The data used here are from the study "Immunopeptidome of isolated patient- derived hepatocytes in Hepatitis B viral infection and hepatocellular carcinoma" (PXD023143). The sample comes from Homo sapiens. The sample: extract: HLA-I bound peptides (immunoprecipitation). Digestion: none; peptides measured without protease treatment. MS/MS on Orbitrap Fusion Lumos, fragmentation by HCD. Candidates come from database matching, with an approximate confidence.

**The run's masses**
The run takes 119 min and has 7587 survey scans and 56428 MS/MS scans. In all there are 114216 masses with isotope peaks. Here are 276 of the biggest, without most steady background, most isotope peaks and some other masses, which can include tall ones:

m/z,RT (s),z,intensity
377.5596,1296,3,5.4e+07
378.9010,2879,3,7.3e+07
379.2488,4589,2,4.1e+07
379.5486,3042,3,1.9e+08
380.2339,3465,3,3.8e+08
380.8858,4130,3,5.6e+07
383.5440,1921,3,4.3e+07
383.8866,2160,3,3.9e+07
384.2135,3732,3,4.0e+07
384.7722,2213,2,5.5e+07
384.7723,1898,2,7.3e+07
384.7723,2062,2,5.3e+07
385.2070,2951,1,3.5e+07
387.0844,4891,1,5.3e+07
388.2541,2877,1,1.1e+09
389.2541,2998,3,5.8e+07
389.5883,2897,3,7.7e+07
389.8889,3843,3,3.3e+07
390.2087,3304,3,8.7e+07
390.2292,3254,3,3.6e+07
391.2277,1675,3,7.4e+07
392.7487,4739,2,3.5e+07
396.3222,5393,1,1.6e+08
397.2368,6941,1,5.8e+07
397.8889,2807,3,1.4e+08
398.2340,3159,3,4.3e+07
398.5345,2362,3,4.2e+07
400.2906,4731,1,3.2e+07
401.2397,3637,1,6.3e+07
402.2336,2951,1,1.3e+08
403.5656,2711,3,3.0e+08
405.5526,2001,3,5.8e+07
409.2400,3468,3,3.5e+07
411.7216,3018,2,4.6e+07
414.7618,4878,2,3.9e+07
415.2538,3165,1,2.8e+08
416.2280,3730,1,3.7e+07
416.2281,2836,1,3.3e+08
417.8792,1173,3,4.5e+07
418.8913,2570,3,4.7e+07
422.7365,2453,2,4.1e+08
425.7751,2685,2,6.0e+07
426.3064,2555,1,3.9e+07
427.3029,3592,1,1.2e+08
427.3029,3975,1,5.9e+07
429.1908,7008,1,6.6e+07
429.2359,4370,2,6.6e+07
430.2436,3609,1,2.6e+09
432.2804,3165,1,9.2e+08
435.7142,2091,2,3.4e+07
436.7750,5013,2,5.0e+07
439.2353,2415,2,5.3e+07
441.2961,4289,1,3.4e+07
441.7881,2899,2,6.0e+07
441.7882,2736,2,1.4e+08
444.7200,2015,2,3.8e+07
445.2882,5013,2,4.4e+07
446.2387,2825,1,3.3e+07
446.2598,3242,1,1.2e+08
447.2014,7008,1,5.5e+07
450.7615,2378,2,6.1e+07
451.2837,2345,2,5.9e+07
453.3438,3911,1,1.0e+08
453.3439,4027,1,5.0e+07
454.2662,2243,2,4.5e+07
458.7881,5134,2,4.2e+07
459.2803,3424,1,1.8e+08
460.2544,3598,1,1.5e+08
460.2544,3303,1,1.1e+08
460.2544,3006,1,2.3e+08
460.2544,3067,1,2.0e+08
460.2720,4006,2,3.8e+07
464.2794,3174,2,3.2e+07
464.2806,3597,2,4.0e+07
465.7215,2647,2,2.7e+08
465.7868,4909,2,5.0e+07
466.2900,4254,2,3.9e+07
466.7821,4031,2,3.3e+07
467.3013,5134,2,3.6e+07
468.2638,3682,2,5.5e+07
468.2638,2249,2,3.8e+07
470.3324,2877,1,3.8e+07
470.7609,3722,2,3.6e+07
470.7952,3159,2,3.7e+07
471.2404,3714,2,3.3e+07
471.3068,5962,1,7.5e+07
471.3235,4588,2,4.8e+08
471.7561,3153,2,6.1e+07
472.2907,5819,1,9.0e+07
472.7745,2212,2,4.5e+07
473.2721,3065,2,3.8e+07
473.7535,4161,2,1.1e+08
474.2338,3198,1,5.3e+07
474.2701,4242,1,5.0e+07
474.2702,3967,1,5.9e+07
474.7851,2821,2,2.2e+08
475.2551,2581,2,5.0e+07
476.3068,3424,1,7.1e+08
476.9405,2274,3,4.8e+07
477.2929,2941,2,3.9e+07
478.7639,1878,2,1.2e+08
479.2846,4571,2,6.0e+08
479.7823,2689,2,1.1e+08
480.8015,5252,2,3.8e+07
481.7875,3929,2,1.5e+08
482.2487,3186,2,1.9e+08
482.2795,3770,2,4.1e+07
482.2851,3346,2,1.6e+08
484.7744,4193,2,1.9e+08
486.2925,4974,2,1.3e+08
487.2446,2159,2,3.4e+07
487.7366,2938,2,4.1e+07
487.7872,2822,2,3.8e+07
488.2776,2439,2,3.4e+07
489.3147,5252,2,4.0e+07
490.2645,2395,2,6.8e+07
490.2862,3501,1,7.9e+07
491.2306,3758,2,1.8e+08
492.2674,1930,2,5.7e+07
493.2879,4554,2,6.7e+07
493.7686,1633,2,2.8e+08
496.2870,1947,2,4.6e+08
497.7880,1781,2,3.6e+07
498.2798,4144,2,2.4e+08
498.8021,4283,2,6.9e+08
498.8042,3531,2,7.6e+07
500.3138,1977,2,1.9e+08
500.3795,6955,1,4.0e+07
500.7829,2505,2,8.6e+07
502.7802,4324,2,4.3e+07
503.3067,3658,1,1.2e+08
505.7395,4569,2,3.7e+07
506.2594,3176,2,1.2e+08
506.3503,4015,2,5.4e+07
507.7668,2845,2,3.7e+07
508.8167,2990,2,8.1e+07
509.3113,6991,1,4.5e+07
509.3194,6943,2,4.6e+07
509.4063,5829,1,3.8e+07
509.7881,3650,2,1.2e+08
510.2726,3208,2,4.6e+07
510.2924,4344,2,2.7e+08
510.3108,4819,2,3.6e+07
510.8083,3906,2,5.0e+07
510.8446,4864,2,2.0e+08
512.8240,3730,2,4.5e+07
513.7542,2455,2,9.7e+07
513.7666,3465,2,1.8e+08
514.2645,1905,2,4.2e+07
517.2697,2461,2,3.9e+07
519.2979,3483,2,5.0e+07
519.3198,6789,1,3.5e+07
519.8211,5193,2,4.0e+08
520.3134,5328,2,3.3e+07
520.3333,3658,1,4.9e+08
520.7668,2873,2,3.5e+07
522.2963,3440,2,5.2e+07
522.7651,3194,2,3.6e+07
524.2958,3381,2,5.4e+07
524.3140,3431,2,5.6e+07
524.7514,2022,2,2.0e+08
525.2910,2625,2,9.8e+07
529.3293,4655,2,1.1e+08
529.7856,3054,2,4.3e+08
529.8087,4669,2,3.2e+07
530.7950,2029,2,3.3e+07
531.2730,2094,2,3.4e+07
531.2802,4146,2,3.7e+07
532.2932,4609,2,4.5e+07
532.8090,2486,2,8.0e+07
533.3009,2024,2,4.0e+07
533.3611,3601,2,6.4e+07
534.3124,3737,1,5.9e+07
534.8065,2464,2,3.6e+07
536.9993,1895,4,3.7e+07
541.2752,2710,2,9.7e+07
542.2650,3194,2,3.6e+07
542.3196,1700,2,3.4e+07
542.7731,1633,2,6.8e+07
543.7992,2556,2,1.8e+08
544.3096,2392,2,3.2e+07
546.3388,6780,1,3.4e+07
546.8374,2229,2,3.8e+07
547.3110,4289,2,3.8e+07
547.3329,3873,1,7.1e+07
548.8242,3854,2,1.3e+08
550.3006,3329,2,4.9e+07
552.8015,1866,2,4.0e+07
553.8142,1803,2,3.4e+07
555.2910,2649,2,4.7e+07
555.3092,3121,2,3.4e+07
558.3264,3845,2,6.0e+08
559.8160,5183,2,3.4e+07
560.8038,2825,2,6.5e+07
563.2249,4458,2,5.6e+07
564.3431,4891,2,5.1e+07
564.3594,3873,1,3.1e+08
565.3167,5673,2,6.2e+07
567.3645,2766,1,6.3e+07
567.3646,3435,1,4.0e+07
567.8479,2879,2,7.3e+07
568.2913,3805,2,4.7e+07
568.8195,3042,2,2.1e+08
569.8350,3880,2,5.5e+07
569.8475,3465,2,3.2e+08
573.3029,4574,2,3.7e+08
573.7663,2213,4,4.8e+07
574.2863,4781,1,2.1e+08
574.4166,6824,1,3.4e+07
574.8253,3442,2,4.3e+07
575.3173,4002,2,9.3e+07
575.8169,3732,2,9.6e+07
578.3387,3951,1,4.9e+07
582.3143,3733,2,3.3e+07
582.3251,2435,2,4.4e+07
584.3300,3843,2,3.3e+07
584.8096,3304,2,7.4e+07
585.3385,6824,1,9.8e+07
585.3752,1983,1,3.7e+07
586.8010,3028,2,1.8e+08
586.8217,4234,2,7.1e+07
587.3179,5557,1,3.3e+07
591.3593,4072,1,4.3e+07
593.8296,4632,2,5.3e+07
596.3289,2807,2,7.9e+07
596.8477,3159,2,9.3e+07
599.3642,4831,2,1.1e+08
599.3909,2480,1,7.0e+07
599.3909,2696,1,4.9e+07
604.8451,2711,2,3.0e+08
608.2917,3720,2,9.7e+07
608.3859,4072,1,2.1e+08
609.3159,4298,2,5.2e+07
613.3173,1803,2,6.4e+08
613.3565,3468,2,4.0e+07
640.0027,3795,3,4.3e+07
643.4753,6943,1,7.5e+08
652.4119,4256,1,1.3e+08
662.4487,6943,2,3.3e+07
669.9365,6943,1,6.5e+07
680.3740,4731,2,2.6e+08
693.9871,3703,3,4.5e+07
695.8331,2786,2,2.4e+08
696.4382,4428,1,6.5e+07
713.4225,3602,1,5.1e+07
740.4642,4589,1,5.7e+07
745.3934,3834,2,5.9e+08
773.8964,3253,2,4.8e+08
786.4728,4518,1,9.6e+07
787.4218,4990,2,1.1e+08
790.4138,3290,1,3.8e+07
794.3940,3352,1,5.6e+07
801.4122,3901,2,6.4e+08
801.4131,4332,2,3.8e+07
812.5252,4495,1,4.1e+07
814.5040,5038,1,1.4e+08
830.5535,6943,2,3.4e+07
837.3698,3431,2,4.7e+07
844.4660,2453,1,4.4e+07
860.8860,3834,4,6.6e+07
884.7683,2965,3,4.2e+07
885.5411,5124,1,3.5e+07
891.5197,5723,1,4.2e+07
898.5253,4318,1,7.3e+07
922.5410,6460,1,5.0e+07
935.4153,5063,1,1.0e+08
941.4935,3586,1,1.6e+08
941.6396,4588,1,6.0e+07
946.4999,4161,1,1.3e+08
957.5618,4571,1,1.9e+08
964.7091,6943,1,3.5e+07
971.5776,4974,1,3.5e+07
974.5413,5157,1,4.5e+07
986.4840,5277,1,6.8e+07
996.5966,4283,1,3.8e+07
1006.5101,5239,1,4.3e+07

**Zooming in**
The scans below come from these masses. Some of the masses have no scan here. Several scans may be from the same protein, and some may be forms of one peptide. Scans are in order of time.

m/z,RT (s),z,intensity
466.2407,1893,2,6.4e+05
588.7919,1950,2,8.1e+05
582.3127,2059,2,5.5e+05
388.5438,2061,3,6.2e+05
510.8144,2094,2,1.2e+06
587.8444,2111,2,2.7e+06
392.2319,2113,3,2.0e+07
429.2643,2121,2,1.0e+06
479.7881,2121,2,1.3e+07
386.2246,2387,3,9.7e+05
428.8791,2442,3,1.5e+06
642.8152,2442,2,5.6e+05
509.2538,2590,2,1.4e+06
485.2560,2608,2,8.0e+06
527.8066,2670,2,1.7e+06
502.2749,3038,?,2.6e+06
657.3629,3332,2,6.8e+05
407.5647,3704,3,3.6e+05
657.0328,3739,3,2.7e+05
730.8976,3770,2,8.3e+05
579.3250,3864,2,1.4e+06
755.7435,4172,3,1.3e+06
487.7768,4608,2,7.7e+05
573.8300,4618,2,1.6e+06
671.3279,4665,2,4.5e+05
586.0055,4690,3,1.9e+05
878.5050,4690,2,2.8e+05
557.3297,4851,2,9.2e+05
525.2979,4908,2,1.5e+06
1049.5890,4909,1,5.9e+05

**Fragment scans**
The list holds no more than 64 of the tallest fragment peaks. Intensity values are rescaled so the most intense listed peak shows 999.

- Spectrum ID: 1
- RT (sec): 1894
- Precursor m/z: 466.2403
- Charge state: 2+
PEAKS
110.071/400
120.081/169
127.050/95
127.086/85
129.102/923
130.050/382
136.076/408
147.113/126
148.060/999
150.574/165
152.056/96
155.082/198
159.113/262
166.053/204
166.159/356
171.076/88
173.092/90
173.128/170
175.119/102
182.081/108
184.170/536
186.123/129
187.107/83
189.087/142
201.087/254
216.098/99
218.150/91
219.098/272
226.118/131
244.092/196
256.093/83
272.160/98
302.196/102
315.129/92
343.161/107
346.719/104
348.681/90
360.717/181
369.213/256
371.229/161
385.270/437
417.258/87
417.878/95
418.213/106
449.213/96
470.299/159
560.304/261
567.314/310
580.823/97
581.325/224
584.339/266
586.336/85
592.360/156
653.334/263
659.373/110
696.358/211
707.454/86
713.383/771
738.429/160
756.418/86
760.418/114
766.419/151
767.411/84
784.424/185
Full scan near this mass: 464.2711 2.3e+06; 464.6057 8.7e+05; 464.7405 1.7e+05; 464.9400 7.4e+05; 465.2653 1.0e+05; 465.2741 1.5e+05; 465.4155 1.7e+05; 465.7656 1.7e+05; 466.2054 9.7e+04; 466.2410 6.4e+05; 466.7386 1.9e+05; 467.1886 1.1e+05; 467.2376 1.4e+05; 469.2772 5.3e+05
Interpreted peaks:
148.06  y1+
219.10  y2+
371.23  b3+
470.30  b4+
584.34  b5+
713.38  b6+
784.42  b7+
130.05  y1-H2O+
201.09  y2-H2O+
567.31  b5-NH3+
696.36  b6-NH3+
348.68  b6-NH3++
315.13  internal NEA
343.16  internal EVN
Peptide matches:
1. KLEVNEAE: 0.90
Protein: Caveolae-associated protein 1 (CAVIN1, Q6NZI2)

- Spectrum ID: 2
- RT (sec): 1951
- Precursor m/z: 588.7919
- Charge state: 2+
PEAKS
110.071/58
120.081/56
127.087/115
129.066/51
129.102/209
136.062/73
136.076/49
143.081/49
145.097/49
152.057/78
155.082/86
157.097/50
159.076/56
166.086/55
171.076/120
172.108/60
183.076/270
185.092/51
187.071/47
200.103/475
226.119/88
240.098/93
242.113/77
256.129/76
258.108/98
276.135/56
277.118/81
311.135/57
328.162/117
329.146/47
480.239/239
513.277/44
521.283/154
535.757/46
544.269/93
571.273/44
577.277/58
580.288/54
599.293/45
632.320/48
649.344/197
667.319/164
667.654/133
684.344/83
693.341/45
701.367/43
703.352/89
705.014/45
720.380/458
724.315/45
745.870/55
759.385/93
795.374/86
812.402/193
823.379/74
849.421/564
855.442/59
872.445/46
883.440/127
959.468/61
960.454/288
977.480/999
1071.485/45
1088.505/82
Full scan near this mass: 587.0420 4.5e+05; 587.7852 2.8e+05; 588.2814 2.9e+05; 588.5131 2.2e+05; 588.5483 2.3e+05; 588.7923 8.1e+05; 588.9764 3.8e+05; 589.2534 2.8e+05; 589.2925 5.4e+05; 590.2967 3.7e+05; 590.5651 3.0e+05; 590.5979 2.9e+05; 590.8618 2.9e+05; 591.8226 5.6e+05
Interpreted peaks:
166.09  y1+
521.28  y4+
649.34  y5+
720.38  y6+
849.42  y7+
977.48  y8+
200.10  b2+
328.16  b3+
812.40  b7+
883.44  b8+
276.14  y2-H2O+
277.12  y2-NH3+
632.32  y5-NH3+
703.35  y6-NH3+
959.47  y8-H2O+
960.45  y8-NH3+
480.24  y8-H2O++
1088.51  y9-NH3+
544.27  y9-H2O++
183.08  b2-NH3+
311.14  b3-NH3+
795.37  b7-NH3+
172.11  a2+
855.44  a8+
240.10  internal QE-H2O
258.11  internal QE
329.15  internal QEA
120.08  imm. F
Peptide matches:
1. AQQEAQRAQF: 0.99
Protein: Prohibitin-2 (PHB2, Q99623)

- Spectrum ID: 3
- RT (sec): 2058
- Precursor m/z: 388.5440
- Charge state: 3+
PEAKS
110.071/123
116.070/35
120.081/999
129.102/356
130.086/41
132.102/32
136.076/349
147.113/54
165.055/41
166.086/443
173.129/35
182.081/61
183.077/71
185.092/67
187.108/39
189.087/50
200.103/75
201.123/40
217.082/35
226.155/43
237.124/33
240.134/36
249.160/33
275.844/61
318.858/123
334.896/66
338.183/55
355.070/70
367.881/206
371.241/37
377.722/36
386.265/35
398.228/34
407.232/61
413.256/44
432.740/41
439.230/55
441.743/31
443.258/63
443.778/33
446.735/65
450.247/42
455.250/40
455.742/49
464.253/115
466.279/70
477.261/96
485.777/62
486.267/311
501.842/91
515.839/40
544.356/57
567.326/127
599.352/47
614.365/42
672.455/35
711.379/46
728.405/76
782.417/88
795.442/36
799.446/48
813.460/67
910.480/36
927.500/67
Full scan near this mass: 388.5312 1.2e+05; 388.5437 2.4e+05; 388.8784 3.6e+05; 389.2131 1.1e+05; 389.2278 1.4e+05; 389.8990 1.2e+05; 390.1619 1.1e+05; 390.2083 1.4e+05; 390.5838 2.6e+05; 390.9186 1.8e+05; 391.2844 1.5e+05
Interpreted peaks:
166.09  y1+
237.12  y2+
200.10  b2+
813.46  b7+
407.23  b7++
927.50  b8+
464.25  b8++
183.08  b2-NH3+
795.44  b7-H2O+
398.23  b7-H2O++
910.48  b8-NH3+
455.25  b8-H2O++
455.74  b8-NH3++
486.27  internal RLSE
120.08  imm. F
Peptide matches:
1. AQKRLSENAF: 0.90
Protein: Protein SON (SON, P18583)

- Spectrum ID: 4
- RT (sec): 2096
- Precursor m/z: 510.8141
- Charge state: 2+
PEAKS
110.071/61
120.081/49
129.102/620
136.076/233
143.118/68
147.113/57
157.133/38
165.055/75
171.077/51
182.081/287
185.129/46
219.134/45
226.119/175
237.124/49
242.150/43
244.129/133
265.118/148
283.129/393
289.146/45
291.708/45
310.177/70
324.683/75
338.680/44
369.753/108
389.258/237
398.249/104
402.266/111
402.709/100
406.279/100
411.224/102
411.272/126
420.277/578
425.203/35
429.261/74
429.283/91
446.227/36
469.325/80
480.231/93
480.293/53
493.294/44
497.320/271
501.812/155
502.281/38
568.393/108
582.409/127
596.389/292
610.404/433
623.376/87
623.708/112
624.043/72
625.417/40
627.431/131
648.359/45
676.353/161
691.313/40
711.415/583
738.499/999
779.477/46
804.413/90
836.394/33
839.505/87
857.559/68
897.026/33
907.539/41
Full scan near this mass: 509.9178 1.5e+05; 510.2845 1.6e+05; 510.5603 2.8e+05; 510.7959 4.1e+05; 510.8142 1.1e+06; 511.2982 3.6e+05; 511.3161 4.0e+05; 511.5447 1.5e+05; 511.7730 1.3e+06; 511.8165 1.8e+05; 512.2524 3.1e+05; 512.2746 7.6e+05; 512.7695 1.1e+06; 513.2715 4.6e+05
Interpreted peaks:
182.08  y1+
283.13  y2+
411.22  y3+
623.38  y5+
779.48  y6+
907.54  y7+
242.15  b2+
398.25  b3+
497.32  b4+
610.40  b5+
738.50  b6+
369.75  b6++
420.28  b7++
265.12  y2-H2O+
480.29  b4-NH3+
411.27  b7-H2O++
469.33  a4+
582.41  a5+
501.81  parent-H2O++
136.08  imm. Y
Peptide matches:
1. LQRVIKTY: 0.99
Protein: UDP-glucuronosyltransferase 1A1 (UGT1A1, P22309)

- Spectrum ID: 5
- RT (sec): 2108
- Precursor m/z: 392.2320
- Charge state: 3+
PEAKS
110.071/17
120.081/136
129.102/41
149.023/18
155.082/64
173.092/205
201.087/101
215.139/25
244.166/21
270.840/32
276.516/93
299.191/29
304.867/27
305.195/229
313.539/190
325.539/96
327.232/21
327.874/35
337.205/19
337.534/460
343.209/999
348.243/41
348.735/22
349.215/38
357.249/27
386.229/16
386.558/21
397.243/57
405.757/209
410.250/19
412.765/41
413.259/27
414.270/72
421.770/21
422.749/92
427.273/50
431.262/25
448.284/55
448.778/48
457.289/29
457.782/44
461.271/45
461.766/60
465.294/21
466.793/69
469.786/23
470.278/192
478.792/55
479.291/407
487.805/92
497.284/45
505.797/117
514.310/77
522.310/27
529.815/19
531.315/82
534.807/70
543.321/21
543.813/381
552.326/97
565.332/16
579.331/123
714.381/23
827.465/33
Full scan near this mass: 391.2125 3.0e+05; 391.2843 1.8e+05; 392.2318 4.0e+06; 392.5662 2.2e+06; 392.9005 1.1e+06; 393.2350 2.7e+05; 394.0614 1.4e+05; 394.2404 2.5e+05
Interpreted peaks:
431.26  y6++
487.81  y7++
325.54  y7+++
552.33  y8++
201.09  b2+
448.28  b7++
422.75  y6-NH3++
479.29  y7-NH3++
543.32  y8-H2O++
543.81  y8-NH3++
173.09  a2+
386.23  parent-H2O+++
386.56  parent-NH3+++
120.08  imm. F
Peptide matches:
1. AELLRRRNF: 0.99
Protein: Caveolae-associated protein 1 (CAVIN1, Q6NZI2)

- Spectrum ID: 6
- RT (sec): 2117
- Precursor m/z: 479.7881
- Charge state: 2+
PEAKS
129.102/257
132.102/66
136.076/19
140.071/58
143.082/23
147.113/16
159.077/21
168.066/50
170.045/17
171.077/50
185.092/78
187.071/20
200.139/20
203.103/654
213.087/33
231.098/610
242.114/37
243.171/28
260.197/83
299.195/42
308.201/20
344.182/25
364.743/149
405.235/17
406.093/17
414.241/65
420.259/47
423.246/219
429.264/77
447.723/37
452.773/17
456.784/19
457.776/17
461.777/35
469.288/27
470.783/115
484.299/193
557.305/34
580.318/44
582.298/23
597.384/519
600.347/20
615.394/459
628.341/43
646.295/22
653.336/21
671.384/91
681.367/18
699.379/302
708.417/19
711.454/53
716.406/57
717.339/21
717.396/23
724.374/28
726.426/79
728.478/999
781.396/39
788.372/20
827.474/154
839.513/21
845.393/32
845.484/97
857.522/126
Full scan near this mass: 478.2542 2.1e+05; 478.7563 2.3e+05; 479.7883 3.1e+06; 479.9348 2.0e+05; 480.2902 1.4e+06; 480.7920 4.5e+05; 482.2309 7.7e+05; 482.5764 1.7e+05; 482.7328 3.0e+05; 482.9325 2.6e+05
Interpreted peaks:
132.10  y1+
260.20  y2+
615.39  y6+
308.20  y6++
728.48  y7+
364.74  y7++
857.52  y8+
429.26  y8++
231.10  b2+
344.18  b3+
557.31  b5+
628.34  b6+
699.38  b7+
827.47  b8+
414.24  b8++
243.17  y2-NH3+
711.45  y7-NH3+
839.51  y8-H2O+
420.26  y8-H2O++
213.09  b2-H2O+
681.37  b7-H2O+
405.24  b8-H2O++
203.10  a2+
600.35  a6+
671.38  a7+
470.78  parent-H2O++
143.08  internal AA
200.14  internal AK
Peptide matches:
1. TELGRAAKL: 0.99
Protein: Peroxiredoxin-6 (PRDX6, P30041)

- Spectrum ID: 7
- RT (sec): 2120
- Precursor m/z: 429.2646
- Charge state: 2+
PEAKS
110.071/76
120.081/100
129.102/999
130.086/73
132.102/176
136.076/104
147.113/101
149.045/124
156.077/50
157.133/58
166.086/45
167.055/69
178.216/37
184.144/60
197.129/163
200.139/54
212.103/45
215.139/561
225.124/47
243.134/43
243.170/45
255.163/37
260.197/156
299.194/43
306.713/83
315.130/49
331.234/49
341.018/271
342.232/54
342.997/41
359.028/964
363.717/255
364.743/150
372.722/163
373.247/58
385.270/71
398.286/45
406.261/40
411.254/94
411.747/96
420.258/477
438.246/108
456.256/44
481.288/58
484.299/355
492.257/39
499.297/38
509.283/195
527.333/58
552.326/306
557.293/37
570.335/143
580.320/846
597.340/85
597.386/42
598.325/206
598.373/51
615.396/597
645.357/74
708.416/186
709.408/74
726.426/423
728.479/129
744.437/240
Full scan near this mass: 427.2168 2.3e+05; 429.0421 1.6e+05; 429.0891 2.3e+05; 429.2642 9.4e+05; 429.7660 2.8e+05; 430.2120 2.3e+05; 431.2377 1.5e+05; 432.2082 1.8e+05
Compared with scan 6, the neutral mass is about 101.05 Da lighter. Shared peaks include that scan's y1+, y2+, y6+, y7+ and y7++. Moved by the same mass, divided by the ion's charge: that scan's b3+ to 243.13 (b2+ here), b5+ to 456.26 (b4+ here), b7+ to 598.33 (b6+ here), b8+ to 726.43 (b7+ here), b8++ to 363.72 (b7++ here).
Interpreted peaks:
132.10  y1+
260.20  y2+
331.23  y3+
615.40  y6+
728.48  y7+
364.74  y7++
243.13  b2+
456.26  b4+
598.33  b6+
726.43  b7+
363.72  b7++
243.17  y2-NH3+
598.37  y6-NH3+
225.12  b2-H2O+
438.25  b4-H2O+
509.28  b5-H2O+
580.32  b6-H2O+
708.42  b7-H2O+
215.14  a2+
570.34  a6+
420.26  parent-H2O++
200.14  internal AK
Peptide matches:
1. ELGRAAKL: 0.99
Protein: Peroxiredoxin-6 (PRDX6, P30041)

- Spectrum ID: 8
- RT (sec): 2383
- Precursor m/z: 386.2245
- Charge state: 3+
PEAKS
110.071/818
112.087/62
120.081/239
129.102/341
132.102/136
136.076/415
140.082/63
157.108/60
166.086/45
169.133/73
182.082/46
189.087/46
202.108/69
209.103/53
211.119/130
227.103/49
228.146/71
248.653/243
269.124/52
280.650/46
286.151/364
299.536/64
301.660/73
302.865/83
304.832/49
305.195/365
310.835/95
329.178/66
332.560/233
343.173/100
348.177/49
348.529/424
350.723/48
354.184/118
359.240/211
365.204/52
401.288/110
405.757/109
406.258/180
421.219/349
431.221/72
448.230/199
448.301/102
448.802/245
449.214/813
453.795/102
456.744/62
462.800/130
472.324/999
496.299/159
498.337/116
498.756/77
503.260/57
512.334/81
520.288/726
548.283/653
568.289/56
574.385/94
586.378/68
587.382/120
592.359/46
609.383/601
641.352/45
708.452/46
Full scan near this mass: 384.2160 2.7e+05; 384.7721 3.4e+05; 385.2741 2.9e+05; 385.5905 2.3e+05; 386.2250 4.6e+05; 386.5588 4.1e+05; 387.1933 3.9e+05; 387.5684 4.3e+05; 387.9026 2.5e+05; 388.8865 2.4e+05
Interpreted peaks:
132.10  y1+
401.29  y3+
472.32  y4+
609.38  y5+
305.20  y5++
708.45  y6+
286.15  b2+
449.21  b3+
548.28  b4+
343.17  b5++
456.74  b7++
592.36  y5-NH3+
269.12  b2-NH3+
448.23  b7-NH3++
421.22  a3+
520.29  a4+
209.10  internal HA
228.15  internal AR
365.20  internal HAR
110.07  imm. H
112.09  imm. R-NH3
136.08  imm. Y
Peptide matches:
1. REYVHARLL: 0.99
Protein: Bcl-2-related ovarian killer protein (BOK, Q9UMX3)

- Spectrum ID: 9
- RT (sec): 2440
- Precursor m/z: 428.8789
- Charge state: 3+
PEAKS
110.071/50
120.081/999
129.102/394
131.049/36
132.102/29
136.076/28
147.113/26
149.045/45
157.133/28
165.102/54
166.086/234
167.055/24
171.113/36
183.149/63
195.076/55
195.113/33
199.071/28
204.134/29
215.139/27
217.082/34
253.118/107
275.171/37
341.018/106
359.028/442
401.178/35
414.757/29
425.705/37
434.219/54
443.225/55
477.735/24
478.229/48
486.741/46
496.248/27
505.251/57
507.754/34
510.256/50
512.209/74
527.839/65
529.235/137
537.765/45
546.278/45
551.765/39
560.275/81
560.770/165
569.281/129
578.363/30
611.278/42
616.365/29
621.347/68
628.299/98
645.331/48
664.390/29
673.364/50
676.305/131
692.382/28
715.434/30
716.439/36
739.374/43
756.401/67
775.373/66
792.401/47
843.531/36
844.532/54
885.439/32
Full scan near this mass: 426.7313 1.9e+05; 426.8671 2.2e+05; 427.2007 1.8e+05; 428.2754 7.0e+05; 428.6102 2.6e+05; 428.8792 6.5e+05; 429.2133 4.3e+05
Interpreted peaks:
166.09  y1+
253.12  y2+
510.26  y4+
505.25  y8++
569.28  y9++
676.31  b5+
775.37  b6+
560.28  b9++
496.25  y8-H2O++
560.77  y9-NH3++
507.75  b8-H2O++
551.77  b9-NH3++
199.07  internal ES-H2O
217.08  internal ES
401.18  internal RED
529.24  internal QRED
120.08  imm. F
Peptide matches:
1. FQREDVKESF: 0.99
Protein: UDP-glucuronosyltransferase 1A1 (UGT1A1, P22309)
Probably co-isolated: KTPIKVELVAGK, 3+, precursor 428.28. Ions: y1+ 147.11, y2+ 204.13, y3+ 275.17, y6+ 616.37, y7+ 715.43, y8+ 843.53

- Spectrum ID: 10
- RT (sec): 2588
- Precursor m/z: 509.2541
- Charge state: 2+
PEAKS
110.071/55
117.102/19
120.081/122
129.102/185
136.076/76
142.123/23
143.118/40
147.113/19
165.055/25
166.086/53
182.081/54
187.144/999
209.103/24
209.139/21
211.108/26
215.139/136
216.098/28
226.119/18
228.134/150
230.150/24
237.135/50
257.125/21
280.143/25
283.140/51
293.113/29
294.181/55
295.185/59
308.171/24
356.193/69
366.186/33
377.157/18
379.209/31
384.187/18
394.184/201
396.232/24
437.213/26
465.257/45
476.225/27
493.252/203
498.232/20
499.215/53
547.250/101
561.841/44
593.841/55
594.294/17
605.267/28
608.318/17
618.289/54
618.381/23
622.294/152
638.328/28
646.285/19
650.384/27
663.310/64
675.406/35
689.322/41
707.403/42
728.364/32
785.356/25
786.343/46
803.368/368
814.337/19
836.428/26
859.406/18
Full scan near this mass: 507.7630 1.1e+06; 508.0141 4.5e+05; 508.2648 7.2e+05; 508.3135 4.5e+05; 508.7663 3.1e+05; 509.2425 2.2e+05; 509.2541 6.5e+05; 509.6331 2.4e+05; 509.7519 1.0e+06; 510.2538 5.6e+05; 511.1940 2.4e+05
Interpreted peaks:
182.08  y1+
547.25  y4+
618.29  y5+
689.32  y6+
803.37  y7+
215.14  b2+
608.32  b6+
836.43  b8+
293.11  y2-H2O+
785.36  y7-H2O+
786.34  y7-NH3+
187.14  a2+
209.10  internal AH
209.14  internal HV-CO
228.13  internal IN
237.14  internal HV
257.13  internal NAA
308.17  internal AHV
379.21  internal AAHV
394.18  internal NAAH
437.21  internal AHVE
110.07  imm. H
136.08  imm. Y
Peptide matches:
1. TINAAHVEY: 0.99
Protein: Elongation factor Tu, mitochondrial (TUFM, P49411)

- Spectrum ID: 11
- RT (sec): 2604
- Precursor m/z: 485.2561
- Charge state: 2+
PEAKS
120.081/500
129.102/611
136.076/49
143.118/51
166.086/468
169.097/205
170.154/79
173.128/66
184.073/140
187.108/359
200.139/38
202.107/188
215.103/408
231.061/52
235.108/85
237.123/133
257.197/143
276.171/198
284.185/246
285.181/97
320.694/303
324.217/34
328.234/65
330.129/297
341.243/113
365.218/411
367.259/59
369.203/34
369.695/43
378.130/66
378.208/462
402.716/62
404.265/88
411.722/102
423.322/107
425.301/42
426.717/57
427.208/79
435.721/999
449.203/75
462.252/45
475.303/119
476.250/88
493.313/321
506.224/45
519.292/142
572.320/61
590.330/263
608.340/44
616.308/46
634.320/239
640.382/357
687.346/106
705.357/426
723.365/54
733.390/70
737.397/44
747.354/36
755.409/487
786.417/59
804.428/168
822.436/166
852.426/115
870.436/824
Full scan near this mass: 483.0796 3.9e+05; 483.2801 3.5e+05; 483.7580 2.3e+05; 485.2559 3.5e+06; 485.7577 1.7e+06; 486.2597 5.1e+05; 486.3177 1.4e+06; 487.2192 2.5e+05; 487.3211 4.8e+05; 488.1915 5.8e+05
Interpreted peaks:
166.09  y1+
237.12  y2+
365.22  y3+
493.31  y4+
640.38  y5+
320.69  y5++
755.41  y6+
378.21  y6++
870.44  y7+
435.72  y7++
215.10  b2+
330.13  b3+
733.39  b6+
804.43  b7+
402.72  b7++
475.30  y4-H2O+
737.40  y6-H2O+
369.20  y6-H2O++
369.70  y6-NH3++
852.43  y7-H2O+
426.72  y7-H2O++
427.21  y7-NH3++
786.42  b7-H2O+
187.11  a2+
476.25  parent-H2O++
200.14  internal KA
231.06  internal DD
257.20  internal KK
276.17  internal FK
328.23  internal KKA
378.13  internal DDF
404.27  internal FKK
506.22  internal DDFK
519.29  internal DFKK
120.08  imm. F
Peptide matches:
1. VDDFKKAF: 0.99
Protein: Caveolae-associated protein 1 (CAVIN1, Q6NZI2)

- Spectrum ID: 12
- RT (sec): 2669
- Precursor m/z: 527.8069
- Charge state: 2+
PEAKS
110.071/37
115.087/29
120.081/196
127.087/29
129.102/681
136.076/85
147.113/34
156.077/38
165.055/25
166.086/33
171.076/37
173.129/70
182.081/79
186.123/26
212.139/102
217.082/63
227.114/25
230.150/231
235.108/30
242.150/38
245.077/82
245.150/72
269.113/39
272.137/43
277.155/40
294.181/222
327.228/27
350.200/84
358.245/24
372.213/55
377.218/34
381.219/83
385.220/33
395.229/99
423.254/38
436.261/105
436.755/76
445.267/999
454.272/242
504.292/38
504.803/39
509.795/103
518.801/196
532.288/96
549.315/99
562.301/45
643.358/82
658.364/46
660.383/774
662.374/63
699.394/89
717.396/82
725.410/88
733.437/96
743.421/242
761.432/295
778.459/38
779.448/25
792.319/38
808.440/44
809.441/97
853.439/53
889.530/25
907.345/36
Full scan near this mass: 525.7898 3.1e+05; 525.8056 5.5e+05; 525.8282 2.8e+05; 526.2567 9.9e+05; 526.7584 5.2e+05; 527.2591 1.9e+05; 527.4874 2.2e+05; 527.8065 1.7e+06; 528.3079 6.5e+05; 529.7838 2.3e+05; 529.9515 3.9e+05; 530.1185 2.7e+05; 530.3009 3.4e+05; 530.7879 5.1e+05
Interpreted peaks:
166.09  y1+
294.18  y2+
395.23  y3+
272.14  b2+
385.22  b3+
532.29  b4+
660.38  b5+
761.43  b6+
381.22  b6++
889.53  b7+
445.27  b7++
277.16  y2-NH3+
377.22  y3-H2O+
643.36  b5-NH3+
743.42  b6-H2O+
372.21  b6-H2O++
436.26  b7-H2O++
436.76  b7-NH3++
504.29  a4+
733.44  a6+
518.80  parent-H2O++
212.14  internal KT-H2O
230.15  internal KT
358.25  internal KTK
120.08  imm. F
Peptide matches:
1. RDIFKTKF: 0.99
Protein: Hexokinase-3 (HK3, P52790)

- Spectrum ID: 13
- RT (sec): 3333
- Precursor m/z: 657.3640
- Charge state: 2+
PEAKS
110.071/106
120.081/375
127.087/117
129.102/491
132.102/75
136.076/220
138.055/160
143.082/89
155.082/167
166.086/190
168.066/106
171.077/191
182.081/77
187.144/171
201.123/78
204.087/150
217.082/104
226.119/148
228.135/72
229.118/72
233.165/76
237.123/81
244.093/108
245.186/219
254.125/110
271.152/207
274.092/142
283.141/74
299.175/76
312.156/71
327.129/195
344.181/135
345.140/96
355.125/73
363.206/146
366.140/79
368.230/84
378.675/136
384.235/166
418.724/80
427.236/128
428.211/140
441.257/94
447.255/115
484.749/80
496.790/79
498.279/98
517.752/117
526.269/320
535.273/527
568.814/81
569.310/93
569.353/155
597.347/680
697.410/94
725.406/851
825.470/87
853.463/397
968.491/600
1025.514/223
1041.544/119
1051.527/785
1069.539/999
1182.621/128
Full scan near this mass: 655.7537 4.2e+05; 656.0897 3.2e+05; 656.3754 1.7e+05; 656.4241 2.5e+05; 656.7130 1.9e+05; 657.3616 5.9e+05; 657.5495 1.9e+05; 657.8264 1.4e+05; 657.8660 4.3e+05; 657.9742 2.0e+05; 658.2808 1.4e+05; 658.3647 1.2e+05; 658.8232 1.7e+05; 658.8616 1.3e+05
Interpreted peaks:
132.10  y1+
245.19  y2+
271.15  b2+
384.24  b3+
441.26  b4+
498.28  b5+
597.35  b6+
299.18  b6++
725.41  b7+
363.21  b7++
853.46  b8+
427.24  b8++
968.49  b9+
484.75  b9++
1069.54  b10+
535.27  b10++
1182.62  b11+
254.13  b2-NH3+
418.72  b8-NH3++
1051.53  b10-H2O+
526.27  b10-H2O++
569.35  a6+
697.41  a7+
825.47  a8+
1041.54  a10+
217.08  internal DT
228.14  internal VQ
244.09  internal QD
327.13  internal QDT-H2O
345.14  internal QDT
Peptide matches:
1. NRIGGVQQDTIL: 0.99
Protein: Prohibitin-2 (PHB2, Q99623)

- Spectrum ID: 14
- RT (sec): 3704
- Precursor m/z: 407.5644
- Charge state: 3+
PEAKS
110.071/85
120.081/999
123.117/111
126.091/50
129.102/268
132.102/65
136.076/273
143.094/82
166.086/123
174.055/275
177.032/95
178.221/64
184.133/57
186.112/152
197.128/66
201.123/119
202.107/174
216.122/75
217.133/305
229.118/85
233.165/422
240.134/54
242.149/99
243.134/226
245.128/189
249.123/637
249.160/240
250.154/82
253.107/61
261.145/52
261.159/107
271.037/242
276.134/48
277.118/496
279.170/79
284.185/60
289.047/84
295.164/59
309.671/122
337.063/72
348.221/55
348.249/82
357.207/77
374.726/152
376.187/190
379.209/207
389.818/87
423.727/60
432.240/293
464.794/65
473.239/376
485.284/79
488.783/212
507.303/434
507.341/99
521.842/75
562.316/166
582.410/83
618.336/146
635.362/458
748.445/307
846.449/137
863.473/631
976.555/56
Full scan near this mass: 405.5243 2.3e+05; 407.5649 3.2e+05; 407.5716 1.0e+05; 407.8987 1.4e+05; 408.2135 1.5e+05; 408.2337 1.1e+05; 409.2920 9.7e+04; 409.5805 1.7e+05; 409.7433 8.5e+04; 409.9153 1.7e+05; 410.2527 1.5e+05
Interpreted peaks:
379.21  y3+
507.30  y4+
635.36  y5+
748.45  y6+
374.73  y6++
863.47  y7+
432.24  y7++
976.56  y8+
488.78  y8++
562.32  y9++
245.13  b2+
473.24  b4+
618.34  y5-NH3+
309.67  y5-NH3++
846.45  y7-NH3+
423.73  y7-NH3++
217.13  a2+
201.12  internal LD-CO
229.12  internal LD
233.17  internal FL-CO
242.15  internal IQ
261.16  internal FL
376.19  internal FLD
120.08  imm. F
Peptide matches:
1. PFLDIQKRFG: 0.99
Protein: NADH dehydrogenase [ubiquinone] iron-sulfur protein 5 (NDUFS5, O43920)

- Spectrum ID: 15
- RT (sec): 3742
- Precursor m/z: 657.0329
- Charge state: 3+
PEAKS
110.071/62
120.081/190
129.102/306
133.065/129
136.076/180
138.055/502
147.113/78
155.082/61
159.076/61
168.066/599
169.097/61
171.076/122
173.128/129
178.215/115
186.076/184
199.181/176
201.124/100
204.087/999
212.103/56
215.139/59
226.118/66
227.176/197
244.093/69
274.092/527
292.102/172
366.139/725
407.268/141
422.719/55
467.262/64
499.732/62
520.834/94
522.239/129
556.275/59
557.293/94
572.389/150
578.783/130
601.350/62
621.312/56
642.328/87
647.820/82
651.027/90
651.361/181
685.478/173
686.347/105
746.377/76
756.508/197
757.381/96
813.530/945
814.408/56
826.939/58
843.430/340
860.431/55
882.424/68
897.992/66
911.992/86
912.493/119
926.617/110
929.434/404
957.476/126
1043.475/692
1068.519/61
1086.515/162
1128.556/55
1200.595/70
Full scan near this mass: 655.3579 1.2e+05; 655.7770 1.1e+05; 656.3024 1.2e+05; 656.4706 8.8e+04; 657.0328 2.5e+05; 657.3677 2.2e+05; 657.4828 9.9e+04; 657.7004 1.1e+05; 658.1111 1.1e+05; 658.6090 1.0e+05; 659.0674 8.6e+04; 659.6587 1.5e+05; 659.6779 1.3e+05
Interpreted peaks:
147.11  y1+
572.39  y5+
685.48  y6+
756.51  y7+
813.53  y8+
407.27  y8++
926.62  y9+
520.83  y10++
201.12  b2+
686.35  b6+
757.38  b7+
814.41  b8+
929.43  b9+
1043.48  b10+
522.24  b10++
578.78  b11++
826.94  b16++
911.99  b18++
129.10  y1-H2O+
173.13  a2+
651.03  parent-H2O+++
651.36  parent-NH3+++
244.09  internal AGD
912.49  b18++ isotope
Peptide matches:
1. SLERAEAGDNLGALVRGLK: 0.99
Protein: Elongation factor Tu, mitochondrial (TUFM, P49411)

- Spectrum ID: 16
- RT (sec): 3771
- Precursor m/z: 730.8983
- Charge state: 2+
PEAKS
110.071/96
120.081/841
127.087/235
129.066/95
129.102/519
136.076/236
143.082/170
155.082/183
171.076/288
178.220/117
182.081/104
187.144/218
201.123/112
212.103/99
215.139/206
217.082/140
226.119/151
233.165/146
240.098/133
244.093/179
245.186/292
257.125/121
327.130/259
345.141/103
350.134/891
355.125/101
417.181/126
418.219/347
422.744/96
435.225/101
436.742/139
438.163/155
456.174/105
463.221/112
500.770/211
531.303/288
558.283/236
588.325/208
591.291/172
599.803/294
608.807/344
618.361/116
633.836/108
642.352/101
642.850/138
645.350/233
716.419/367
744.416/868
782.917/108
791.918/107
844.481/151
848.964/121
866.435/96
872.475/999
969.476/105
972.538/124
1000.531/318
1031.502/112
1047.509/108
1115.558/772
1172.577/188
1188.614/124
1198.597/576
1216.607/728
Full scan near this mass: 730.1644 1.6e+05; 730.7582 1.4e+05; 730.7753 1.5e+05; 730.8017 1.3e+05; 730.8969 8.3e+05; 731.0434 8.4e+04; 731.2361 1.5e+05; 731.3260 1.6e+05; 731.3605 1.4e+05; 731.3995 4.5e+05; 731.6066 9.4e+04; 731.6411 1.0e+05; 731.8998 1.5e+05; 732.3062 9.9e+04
Compared with scan 13, the neutral mass is about 147.07 Da heavier. Recurring here: scan 13's y2+. Shifted by that mass: that scan's b2+ to 418.22 (b3+ here), b3+ to 531.30 (b4+ here), b4+ to 588.33 (b5+ here), b5+ to 645.35 (b6+ here), b6+ to 744.42 (b7+ here).
Interpreted peaks:
245.19  y2+
418.22  b3+
531.30  b4+
588.33  b5+
645.35  b6+
744.42  b7+
872.48  b8+
436.74  b8++
1000.53  b9+
500.77  b9++
1115.56  b10+
558.28  b10++
1216.61  b11+
608.81  b11++
1198.60  b11-H2O+
599.80  b11-H2O++
716.42  a7+
844.48  a8+
972.54  a9+
1188.61  a11+
187.14  internal TI-CO
215.14  internal TI
217.08  internal DT
244.09  internal QD
257.13  internal QQ
327.13  internal QDT-H2O
345.14  internal QDT
120.08  imm. F
Peptide matches:
1. FNRIGGVQQDTIL: 0.99
Protein: Prohibitin-2 (PHB2, Q99623)

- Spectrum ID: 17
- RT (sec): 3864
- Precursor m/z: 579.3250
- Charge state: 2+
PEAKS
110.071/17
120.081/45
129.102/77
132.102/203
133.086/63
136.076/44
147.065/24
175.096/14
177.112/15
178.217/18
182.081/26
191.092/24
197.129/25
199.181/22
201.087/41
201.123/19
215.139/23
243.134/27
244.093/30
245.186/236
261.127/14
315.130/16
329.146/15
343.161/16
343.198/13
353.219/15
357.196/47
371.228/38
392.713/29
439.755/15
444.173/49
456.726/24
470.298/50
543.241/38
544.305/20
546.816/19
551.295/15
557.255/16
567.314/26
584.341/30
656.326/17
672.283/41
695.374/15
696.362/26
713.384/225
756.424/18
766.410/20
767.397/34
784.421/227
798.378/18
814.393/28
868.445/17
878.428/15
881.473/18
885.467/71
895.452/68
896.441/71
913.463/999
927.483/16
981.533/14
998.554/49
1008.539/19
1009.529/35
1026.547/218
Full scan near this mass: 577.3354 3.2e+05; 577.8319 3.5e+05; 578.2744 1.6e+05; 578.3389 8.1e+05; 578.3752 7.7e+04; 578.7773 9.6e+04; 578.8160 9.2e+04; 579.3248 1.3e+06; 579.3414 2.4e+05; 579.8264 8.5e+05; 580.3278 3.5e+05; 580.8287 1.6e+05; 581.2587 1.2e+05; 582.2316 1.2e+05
Against scan 1, this peptide measures about 226.17 Da heavier. The peaks in common include scan 1's b3+, b4+, b5+, b6+ and b7+.
Interpreted peaks:
132.10  y1+
245.19  y2+
371.23  b3+
470.30  b4+
584.34  b5+
713.38  b6+
357.20  b6++
784.42  b7+
392.71  b7++
913.46  b8+
1026.55  b9+
353.22  b3-H2O+
567.31  b5-NH3+
695.37  b6-H2O+
696.36  b6-NH3+
766.41  b7-H2O+
767.40  b7-NH3+
895.45  b8-H2O+
896.44  b8-NH3+
1008.54  b9-H2O+
1009.53  b9-NH3+
756.42  a7+
885.47  a8+
998.55  a9+
201.09  internal EA
215.14  internal LE-CO
243.13  internal LE
244.09  internal NE
315.13  internal NEA
343.16  internal EVN
444.17  internal NEAE
Peptide matches:
1. KLEVNEAELL: 0.99
Protein: Caveolae-associated protein 1 (CAVIN1, Q6NZI2)

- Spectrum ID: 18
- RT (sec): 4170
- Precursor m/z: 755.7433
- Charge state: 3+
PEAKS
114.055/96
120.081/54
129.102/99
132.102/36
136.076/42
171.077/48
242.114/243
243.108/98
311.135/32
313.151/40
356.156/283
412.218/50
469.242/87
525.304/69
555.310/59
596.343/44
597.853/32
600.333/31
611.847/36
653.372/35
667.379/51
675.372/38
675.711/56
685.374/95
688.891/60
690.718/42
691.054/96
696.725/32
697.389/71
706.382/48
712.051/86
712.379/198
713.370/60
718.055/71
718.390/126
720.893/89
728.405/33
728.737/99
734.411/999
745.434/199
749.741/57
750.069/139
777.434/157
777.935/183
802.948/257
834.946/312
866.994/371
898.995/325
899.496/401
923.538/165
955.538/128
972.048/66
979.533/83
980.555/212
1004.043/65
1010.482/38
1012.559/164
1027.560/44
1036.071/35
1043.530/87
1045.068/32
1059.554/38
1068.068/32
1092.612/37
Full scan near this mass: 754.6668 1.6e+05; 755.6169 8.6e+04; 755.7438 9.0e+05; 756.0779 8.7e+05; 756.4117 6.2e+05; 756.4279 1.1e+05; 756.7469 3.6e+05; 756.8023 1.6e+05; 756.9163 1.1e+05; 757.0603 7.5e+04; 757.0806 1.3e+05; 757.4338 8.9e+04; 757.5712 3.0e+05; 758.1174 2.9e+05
Interpreted peaks:
132.10  y1+
1043.53  y11+
685.37  y14++
720.89  y15++
777.43  y16++
834.95  y17++
899.00  y18++
955.54  y19++
1012.56  y20++
675.37  y20+++
114.06  b1+
242.11  b2+
356.16  b3+
469.24  b4+
555.31  b10++
611.85  b11++
979.53  y11-CH4SO+
1092.61  y12-CH4SO+
653.37  y14-CH4SO++
688.89  y15-CH4SO++
712.38  y15-NH3++
745.43  y16-CH4SO++
802.95  y17-CH4SO++
866.99  y18-CH4SO++
923.54  y19-CH4SO++
980.56  y20-CH4SO++
1004.04  y20-NH3++
1068.07  y21-NH3++
734.41  parent-CH4SO+++
749.74  parent-H2O+++
750.07  parent-NH3+++
675.71  y20+++ isotope
777.94  y16++ isotope
899.50  y18++ isotope
Peptide matches:
1. (+42.01)-AQNLKDLAGRLPAGPRGM(+15.99)GTAL: 0.99
Protein: Prohibitin-2 (PHB2, Q99623)

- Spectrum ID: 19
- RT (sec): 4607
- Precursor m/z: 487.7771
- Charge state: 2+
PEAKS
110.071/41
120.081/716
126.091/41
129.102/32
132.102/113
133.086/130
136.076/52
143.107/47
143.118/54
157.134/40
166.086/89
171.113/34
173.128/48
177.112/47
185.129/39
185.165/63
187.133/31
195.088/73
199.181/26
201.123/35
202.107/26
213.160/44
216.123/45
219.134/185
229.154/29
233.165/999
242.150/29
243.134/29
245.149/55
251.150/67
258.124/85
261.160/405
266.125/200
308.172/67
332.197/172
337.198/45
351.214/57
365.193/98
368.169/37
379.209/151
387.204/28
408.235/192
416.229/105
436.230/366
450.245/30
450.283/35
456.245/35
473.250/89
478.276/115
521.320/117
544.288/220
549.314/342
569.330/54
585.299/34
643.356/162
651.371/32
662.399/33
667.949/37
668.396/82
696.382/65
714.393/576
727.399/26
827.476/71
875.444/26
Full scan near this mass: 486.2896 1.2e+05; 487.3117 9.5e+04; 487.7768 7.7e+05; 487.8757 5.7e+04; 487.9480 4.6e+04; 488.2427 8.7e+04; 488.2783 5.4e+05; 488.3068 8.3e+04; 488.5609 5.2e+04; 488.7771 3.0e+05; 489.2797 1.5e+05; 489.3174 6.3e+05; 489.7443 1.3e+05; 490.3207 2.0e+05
Interpreted peaks:
166.09  y1+
416.23  y3+
473.25  y4+
544.29  y5+
643.36  y6+
714.39  y7+
827.48  y8+
261.16  b2+
332.20  b3+
696.38  b7+
233.17  a2+
143.12  internal AV-CO
157.13  internal LA-CO
171.11  internal AV
185.13  internal LA
195.09  internal GH
242.15  internal AVA
251.15  internal HI
266.13  internal AGH
308.17  internal GHI
365.19  internal VAGH
379.21  internal AGHI
110.07  imm. H
120.08  imm. F
Peptide matches:
1. FLAVAGHIF: 0.99
Protein: Bcl-2-related ovarian killer protein (BOK, Q9UMX3)

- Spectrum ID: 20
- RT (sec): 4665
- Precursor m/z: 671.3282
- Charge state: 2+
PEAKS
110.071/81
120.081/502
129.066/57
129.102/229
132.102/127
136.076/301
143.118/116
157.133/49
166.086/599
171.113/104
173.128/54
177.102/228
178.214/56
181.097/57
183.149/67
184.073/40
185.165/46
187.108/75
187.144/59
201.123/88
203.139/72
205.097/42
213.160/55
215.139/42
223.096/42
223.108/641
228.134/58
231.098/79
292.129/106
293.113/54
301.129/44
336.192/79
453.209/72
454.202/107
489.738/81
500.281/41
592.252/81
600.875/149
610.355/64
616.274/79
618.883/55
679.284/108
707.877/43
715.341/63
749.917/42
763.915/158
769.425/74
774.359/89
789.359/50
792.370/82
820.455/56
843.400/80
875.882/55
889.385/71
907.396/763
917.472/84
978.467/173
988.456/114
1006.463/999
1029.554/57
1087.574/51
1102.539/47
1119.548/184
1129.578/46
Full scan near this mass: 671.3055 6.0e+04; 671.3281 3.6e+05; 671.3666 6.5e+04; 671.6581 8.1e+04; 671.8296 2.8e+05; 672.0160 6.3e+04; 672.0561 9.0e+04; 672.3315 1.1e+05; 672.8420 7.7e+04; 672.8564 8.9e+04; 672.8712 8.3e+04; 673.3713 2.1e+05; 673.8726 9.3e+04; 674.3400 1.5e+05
Interpreted peaks:
166.09  y1+
223.11  y2+
336.19  y3+
292.13  b2+
592.25  b4+
679.28  b5+
792.37  b6+
907.40  b7+
454.20  b7++
1006.46  b8+
1119.55  b9+
205.10  y2-H2O+
774.36  b6-H2O+
889.39  b7-H2O+
988.46  b8-H2O+
978.47  a8+
143.12  internal IG-CO
171.11  internal IG
173.13  internal SL-CO
185.17  internal VI-CO
201.12  internal SL
213.16  internal VI
301.13  internal YH
453.21  internal HSLD
110.07  imm. H
120.08  imm. F
136.08  imm. Y
Peptide matches:
1. YQYHSLDVIGF: 0.99
Protein: UDP-glucuronosyltransferase 1A1 (UGT1A1, P22309) (or a close relative)

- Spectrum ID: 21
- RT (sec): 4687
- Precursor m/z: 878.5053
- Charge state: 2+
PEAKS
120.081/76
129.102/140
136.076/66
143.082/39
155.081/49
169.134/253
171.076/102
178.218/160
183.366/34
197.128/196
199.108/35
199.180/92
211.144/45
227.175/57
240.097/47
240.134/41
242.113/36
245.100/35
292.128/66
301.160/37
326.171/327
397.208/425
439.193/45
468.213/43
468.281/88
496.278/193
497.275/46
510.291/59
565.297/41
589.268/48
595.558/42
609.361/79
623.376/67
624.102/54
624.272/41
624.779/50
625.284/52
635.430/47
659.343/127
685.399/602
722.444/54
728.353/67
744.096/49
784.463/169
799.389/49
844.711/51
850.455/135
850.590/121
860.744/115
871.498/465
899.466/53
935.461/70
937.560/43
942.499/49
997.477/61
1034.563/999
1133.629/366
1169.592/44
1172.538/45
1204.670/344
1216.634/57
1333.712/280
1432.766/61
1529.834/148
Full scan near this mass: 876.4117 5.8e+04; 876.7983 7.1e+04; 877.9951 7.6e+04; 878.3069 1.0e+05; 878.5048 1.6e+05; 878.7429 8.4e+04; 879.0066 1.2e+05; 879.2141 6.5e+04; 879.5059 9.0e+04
Interpreted peaks:
685.40  y7+
784.46  y8+
871.50  y9+
1034.56  y10+
1133.63  y11+
1204.67  y12+
1333.71  y13+
1529.83  y15+
227.18  b2+
623.38  b6+
722.44  b7+
199.18  a2+
155.08  internal PG
169.13  internal PV-CO
197.13  internal PV
211.14  internal LP
326.17  internal PVE
397.21  internal PVEA
496.28  internal PVEAV
659.34  internal PVEAVY
136.08  imm. Y
Peptide matches:
1. LLPVEAVYSVPGRGTVV: 0.99
Protein: Elongation factor Tu, mitochondrial (TUFM, P49411)

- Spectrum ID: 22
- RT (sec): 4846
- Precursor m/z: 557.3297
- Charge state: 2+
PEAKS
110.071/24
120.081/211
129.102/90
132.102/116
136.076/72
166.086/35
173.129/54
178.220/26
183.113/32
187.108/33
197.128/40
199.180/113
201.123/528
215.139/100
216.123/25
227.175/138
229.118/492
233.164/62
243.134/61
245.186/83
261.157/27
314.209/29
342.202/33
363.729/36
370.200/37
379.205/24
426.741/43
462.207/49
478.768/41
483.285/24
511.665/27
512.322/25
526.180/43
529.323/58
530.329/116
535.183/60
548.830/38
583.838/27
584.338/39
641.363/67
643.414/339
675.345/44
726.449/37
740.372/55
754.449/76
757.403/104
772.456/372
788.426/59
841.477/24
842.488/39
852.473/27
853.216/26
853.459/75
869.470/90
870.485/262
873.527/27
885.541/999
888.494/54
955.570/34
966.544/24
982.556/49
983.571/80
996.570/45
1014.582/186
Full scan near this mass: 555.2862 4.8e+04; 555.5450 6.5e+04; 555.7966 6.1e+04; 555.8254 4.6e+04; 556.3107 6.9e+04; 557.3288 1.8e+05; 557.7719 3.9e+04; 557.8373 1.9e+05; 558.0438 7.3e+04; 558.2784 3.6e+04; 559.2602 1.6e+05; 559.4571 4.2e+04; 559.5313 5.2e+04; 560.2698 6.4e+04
Interpreted peaks:
132.10  y1+
245.19  y2+
530.33  y4+
643.41  y5+
772.46  y6+
885.54  y7+
1014.58  y8+
229.12  b2+
342.20  b3+
869.47  b7+
982.56  b8+
227.18  y2-H2O+
512.32  y4-H2O+
754.45  y6-H2O+
996.57  y8-H2O+
201.12  a2+
314.21  a3+
841.48  a7+
215.14  internal EL-CO
243.13  internal EL
Peptide matches:
1. VELEIRELL: 0.99
Protein: Elongation factor Tu, mitochondrial (TUFM, P49411)
Probably co-isolated: QLMREVLLL, 2+, precursor 557.84. Ions: b6+ 757.40, b7+ 870.49, y7+ 873.53, b8+ 983.57

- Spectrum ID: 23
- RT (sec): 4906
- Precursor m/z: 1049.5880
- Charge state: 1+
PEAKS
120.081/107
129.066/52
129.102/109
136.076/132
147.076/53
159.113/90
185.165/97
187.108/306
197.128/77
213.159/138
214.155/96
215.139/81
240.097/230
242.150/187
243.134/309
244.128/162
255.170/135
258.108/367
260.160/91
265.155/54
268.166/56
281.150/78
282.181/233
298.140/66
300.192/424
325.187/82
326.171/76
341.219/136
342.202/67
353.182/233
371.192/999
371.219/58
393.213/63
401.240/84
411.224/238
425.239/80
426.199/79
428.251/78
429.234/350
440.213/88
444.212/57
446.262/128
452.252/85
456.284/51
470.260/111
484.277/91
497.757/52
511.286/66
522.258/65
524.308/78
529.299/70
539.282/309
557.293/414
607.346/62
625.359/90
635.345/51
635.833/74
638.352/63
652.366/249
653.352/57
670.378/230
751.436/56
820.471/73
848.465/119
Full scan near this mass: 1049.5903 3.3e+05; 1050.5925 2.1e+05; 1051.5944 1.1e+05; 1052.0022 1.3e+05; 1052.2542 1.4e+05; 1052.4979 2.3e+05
Interpreted peaks:
281.15  y2+
187.11  b2+
300.19  b3+
429.23  b4+
557.29  b5+
670.38  b6+
411.22  b4-H2O+
539.28  b5-H2O+
652.37  b6-H2O+
653.35  b6-NH3+
751.44  b7-H2O+
159.11  a2+
401.24  a4+
529.30  a5+
341.22  internal QIV
342.20  internal VIE
353.18  internal IEQ-H2O
371.19  internal IEQ
470.26  internal VIEQ
484.28  internal IEQI
136.08  imm. Y
Peptide matches:
1. SVIEQIVYV: 0.99
Protein: Nuclear factor NF-kappa-B p100 subunit (NFKB2, Q00653)

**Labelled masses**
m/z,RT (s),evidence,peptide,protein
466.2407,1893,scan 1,KLEVNEAE,CAVIN1
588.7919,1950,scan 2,AQQEAQRAQF,PHB2
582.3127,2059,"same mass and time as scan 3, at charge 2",AQKRLSENAF,SON
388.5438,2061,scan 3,AQKRLSENAF,SON
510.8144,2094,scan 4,LQRVIKTY,UGT1A1
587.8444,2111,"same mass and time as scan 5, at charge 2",AELLRRRNF,CAVIN1
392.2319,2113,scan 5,AELLRRRNF,CAVIN1
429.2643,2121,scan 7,ELGRAAKL,PRDX6
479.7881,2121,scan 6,TELGRAAKL,PRDX6
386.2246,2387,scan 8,REYVHARLL,BOK
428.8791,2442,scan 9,FQREDVKESF,UGT1A1
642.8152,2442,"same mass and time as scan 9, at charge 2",FQREDVKESF,UGT1A1
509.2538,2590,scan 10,TINAAHVEY,TUFM
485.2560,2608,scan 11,VDDFKKAF,CAVIN1
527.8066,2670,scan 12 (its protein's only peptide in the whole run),RDIFKTKF,HK3 (rests on one peptide)
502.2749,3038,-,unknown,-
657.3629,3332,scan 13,NRIGGVQQDTIL,PHB2
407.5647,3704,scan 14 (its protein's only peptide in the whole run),PFLDIQKRFG,NDUFS5 (rests on one peptide)
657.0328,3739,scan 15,SLERAEAGDNLGALVRGLK,TUFM
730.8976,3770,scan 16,FNRIGGVQQDTIL,PHB2
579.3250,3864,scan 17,KLEVNEAELL,CAVIN1
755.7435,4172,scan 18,(+42.01)-AQNLKDLAGRLPAGPRGM(+15.99)GTAL,PHB2
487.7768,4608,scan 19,FLAVAGHIF,BOK
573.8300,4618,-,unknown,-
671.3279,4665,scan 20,YQYHSLDVIGF,UGT1A1 (or a close relative)
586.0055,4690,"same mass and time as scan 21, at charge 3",LLPVEAVYSVPGRGTVV,TUFM
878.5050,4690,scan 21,LLPVEAVYSVPGRGTVV,TUFM
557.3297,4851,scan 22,VELEIRELL,TUFM
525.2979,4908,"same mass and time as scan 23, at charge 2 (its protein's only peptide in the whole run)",SVIEQIVYV,NFKB2 (rests on one peptide)
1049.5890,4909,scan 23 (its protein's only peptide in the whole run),SVIEQIVYV,NFKB2 (rests on one peptide)

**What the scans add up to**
- Scans 1, 5, 11 and 17: 4 peptides of Caveolae-associated protein 1 (CAVIN1, Q6NZI2). These scans cover residues 137-151 and 229-236 of its 390 residues.
- Scans 2, 13, 16 and 18: 4 peptides of Prohibitin-2 (PHB2, Q99623). These scans cover residues 2-23, 52-64 and 203-212 of its 299 residues.
- Scans 4, 9 and 20: 3 peptides of UDP-glucuronosyltransferase 1A1 (UGT1A1, P22309). These scans cover residues 83-92, 106-113 and 484-494 of its 533 residues. 1 of the peptides could also come from a close relative.
- Scans 6 and 7: 2 peptides of Peroxiredoxin-6 (PRDX6, P30041). These scans cover residues 49-57 of its 224 residues.
- Scans 8 and 19: 2 peptides of Bcl-2-related ovarian killer protein (BOK, Q9UMX3). These scans cover residues 36-44 and 106-114 of its 212 residues.
- Scans 10, 15, 21 and 22: 4 peptides of Elongation factor Tu, mitochondrial (TUFM, P49411). These scans cover residues 110-118, 198-206, 262-278 and 315-333 of its 455 residues.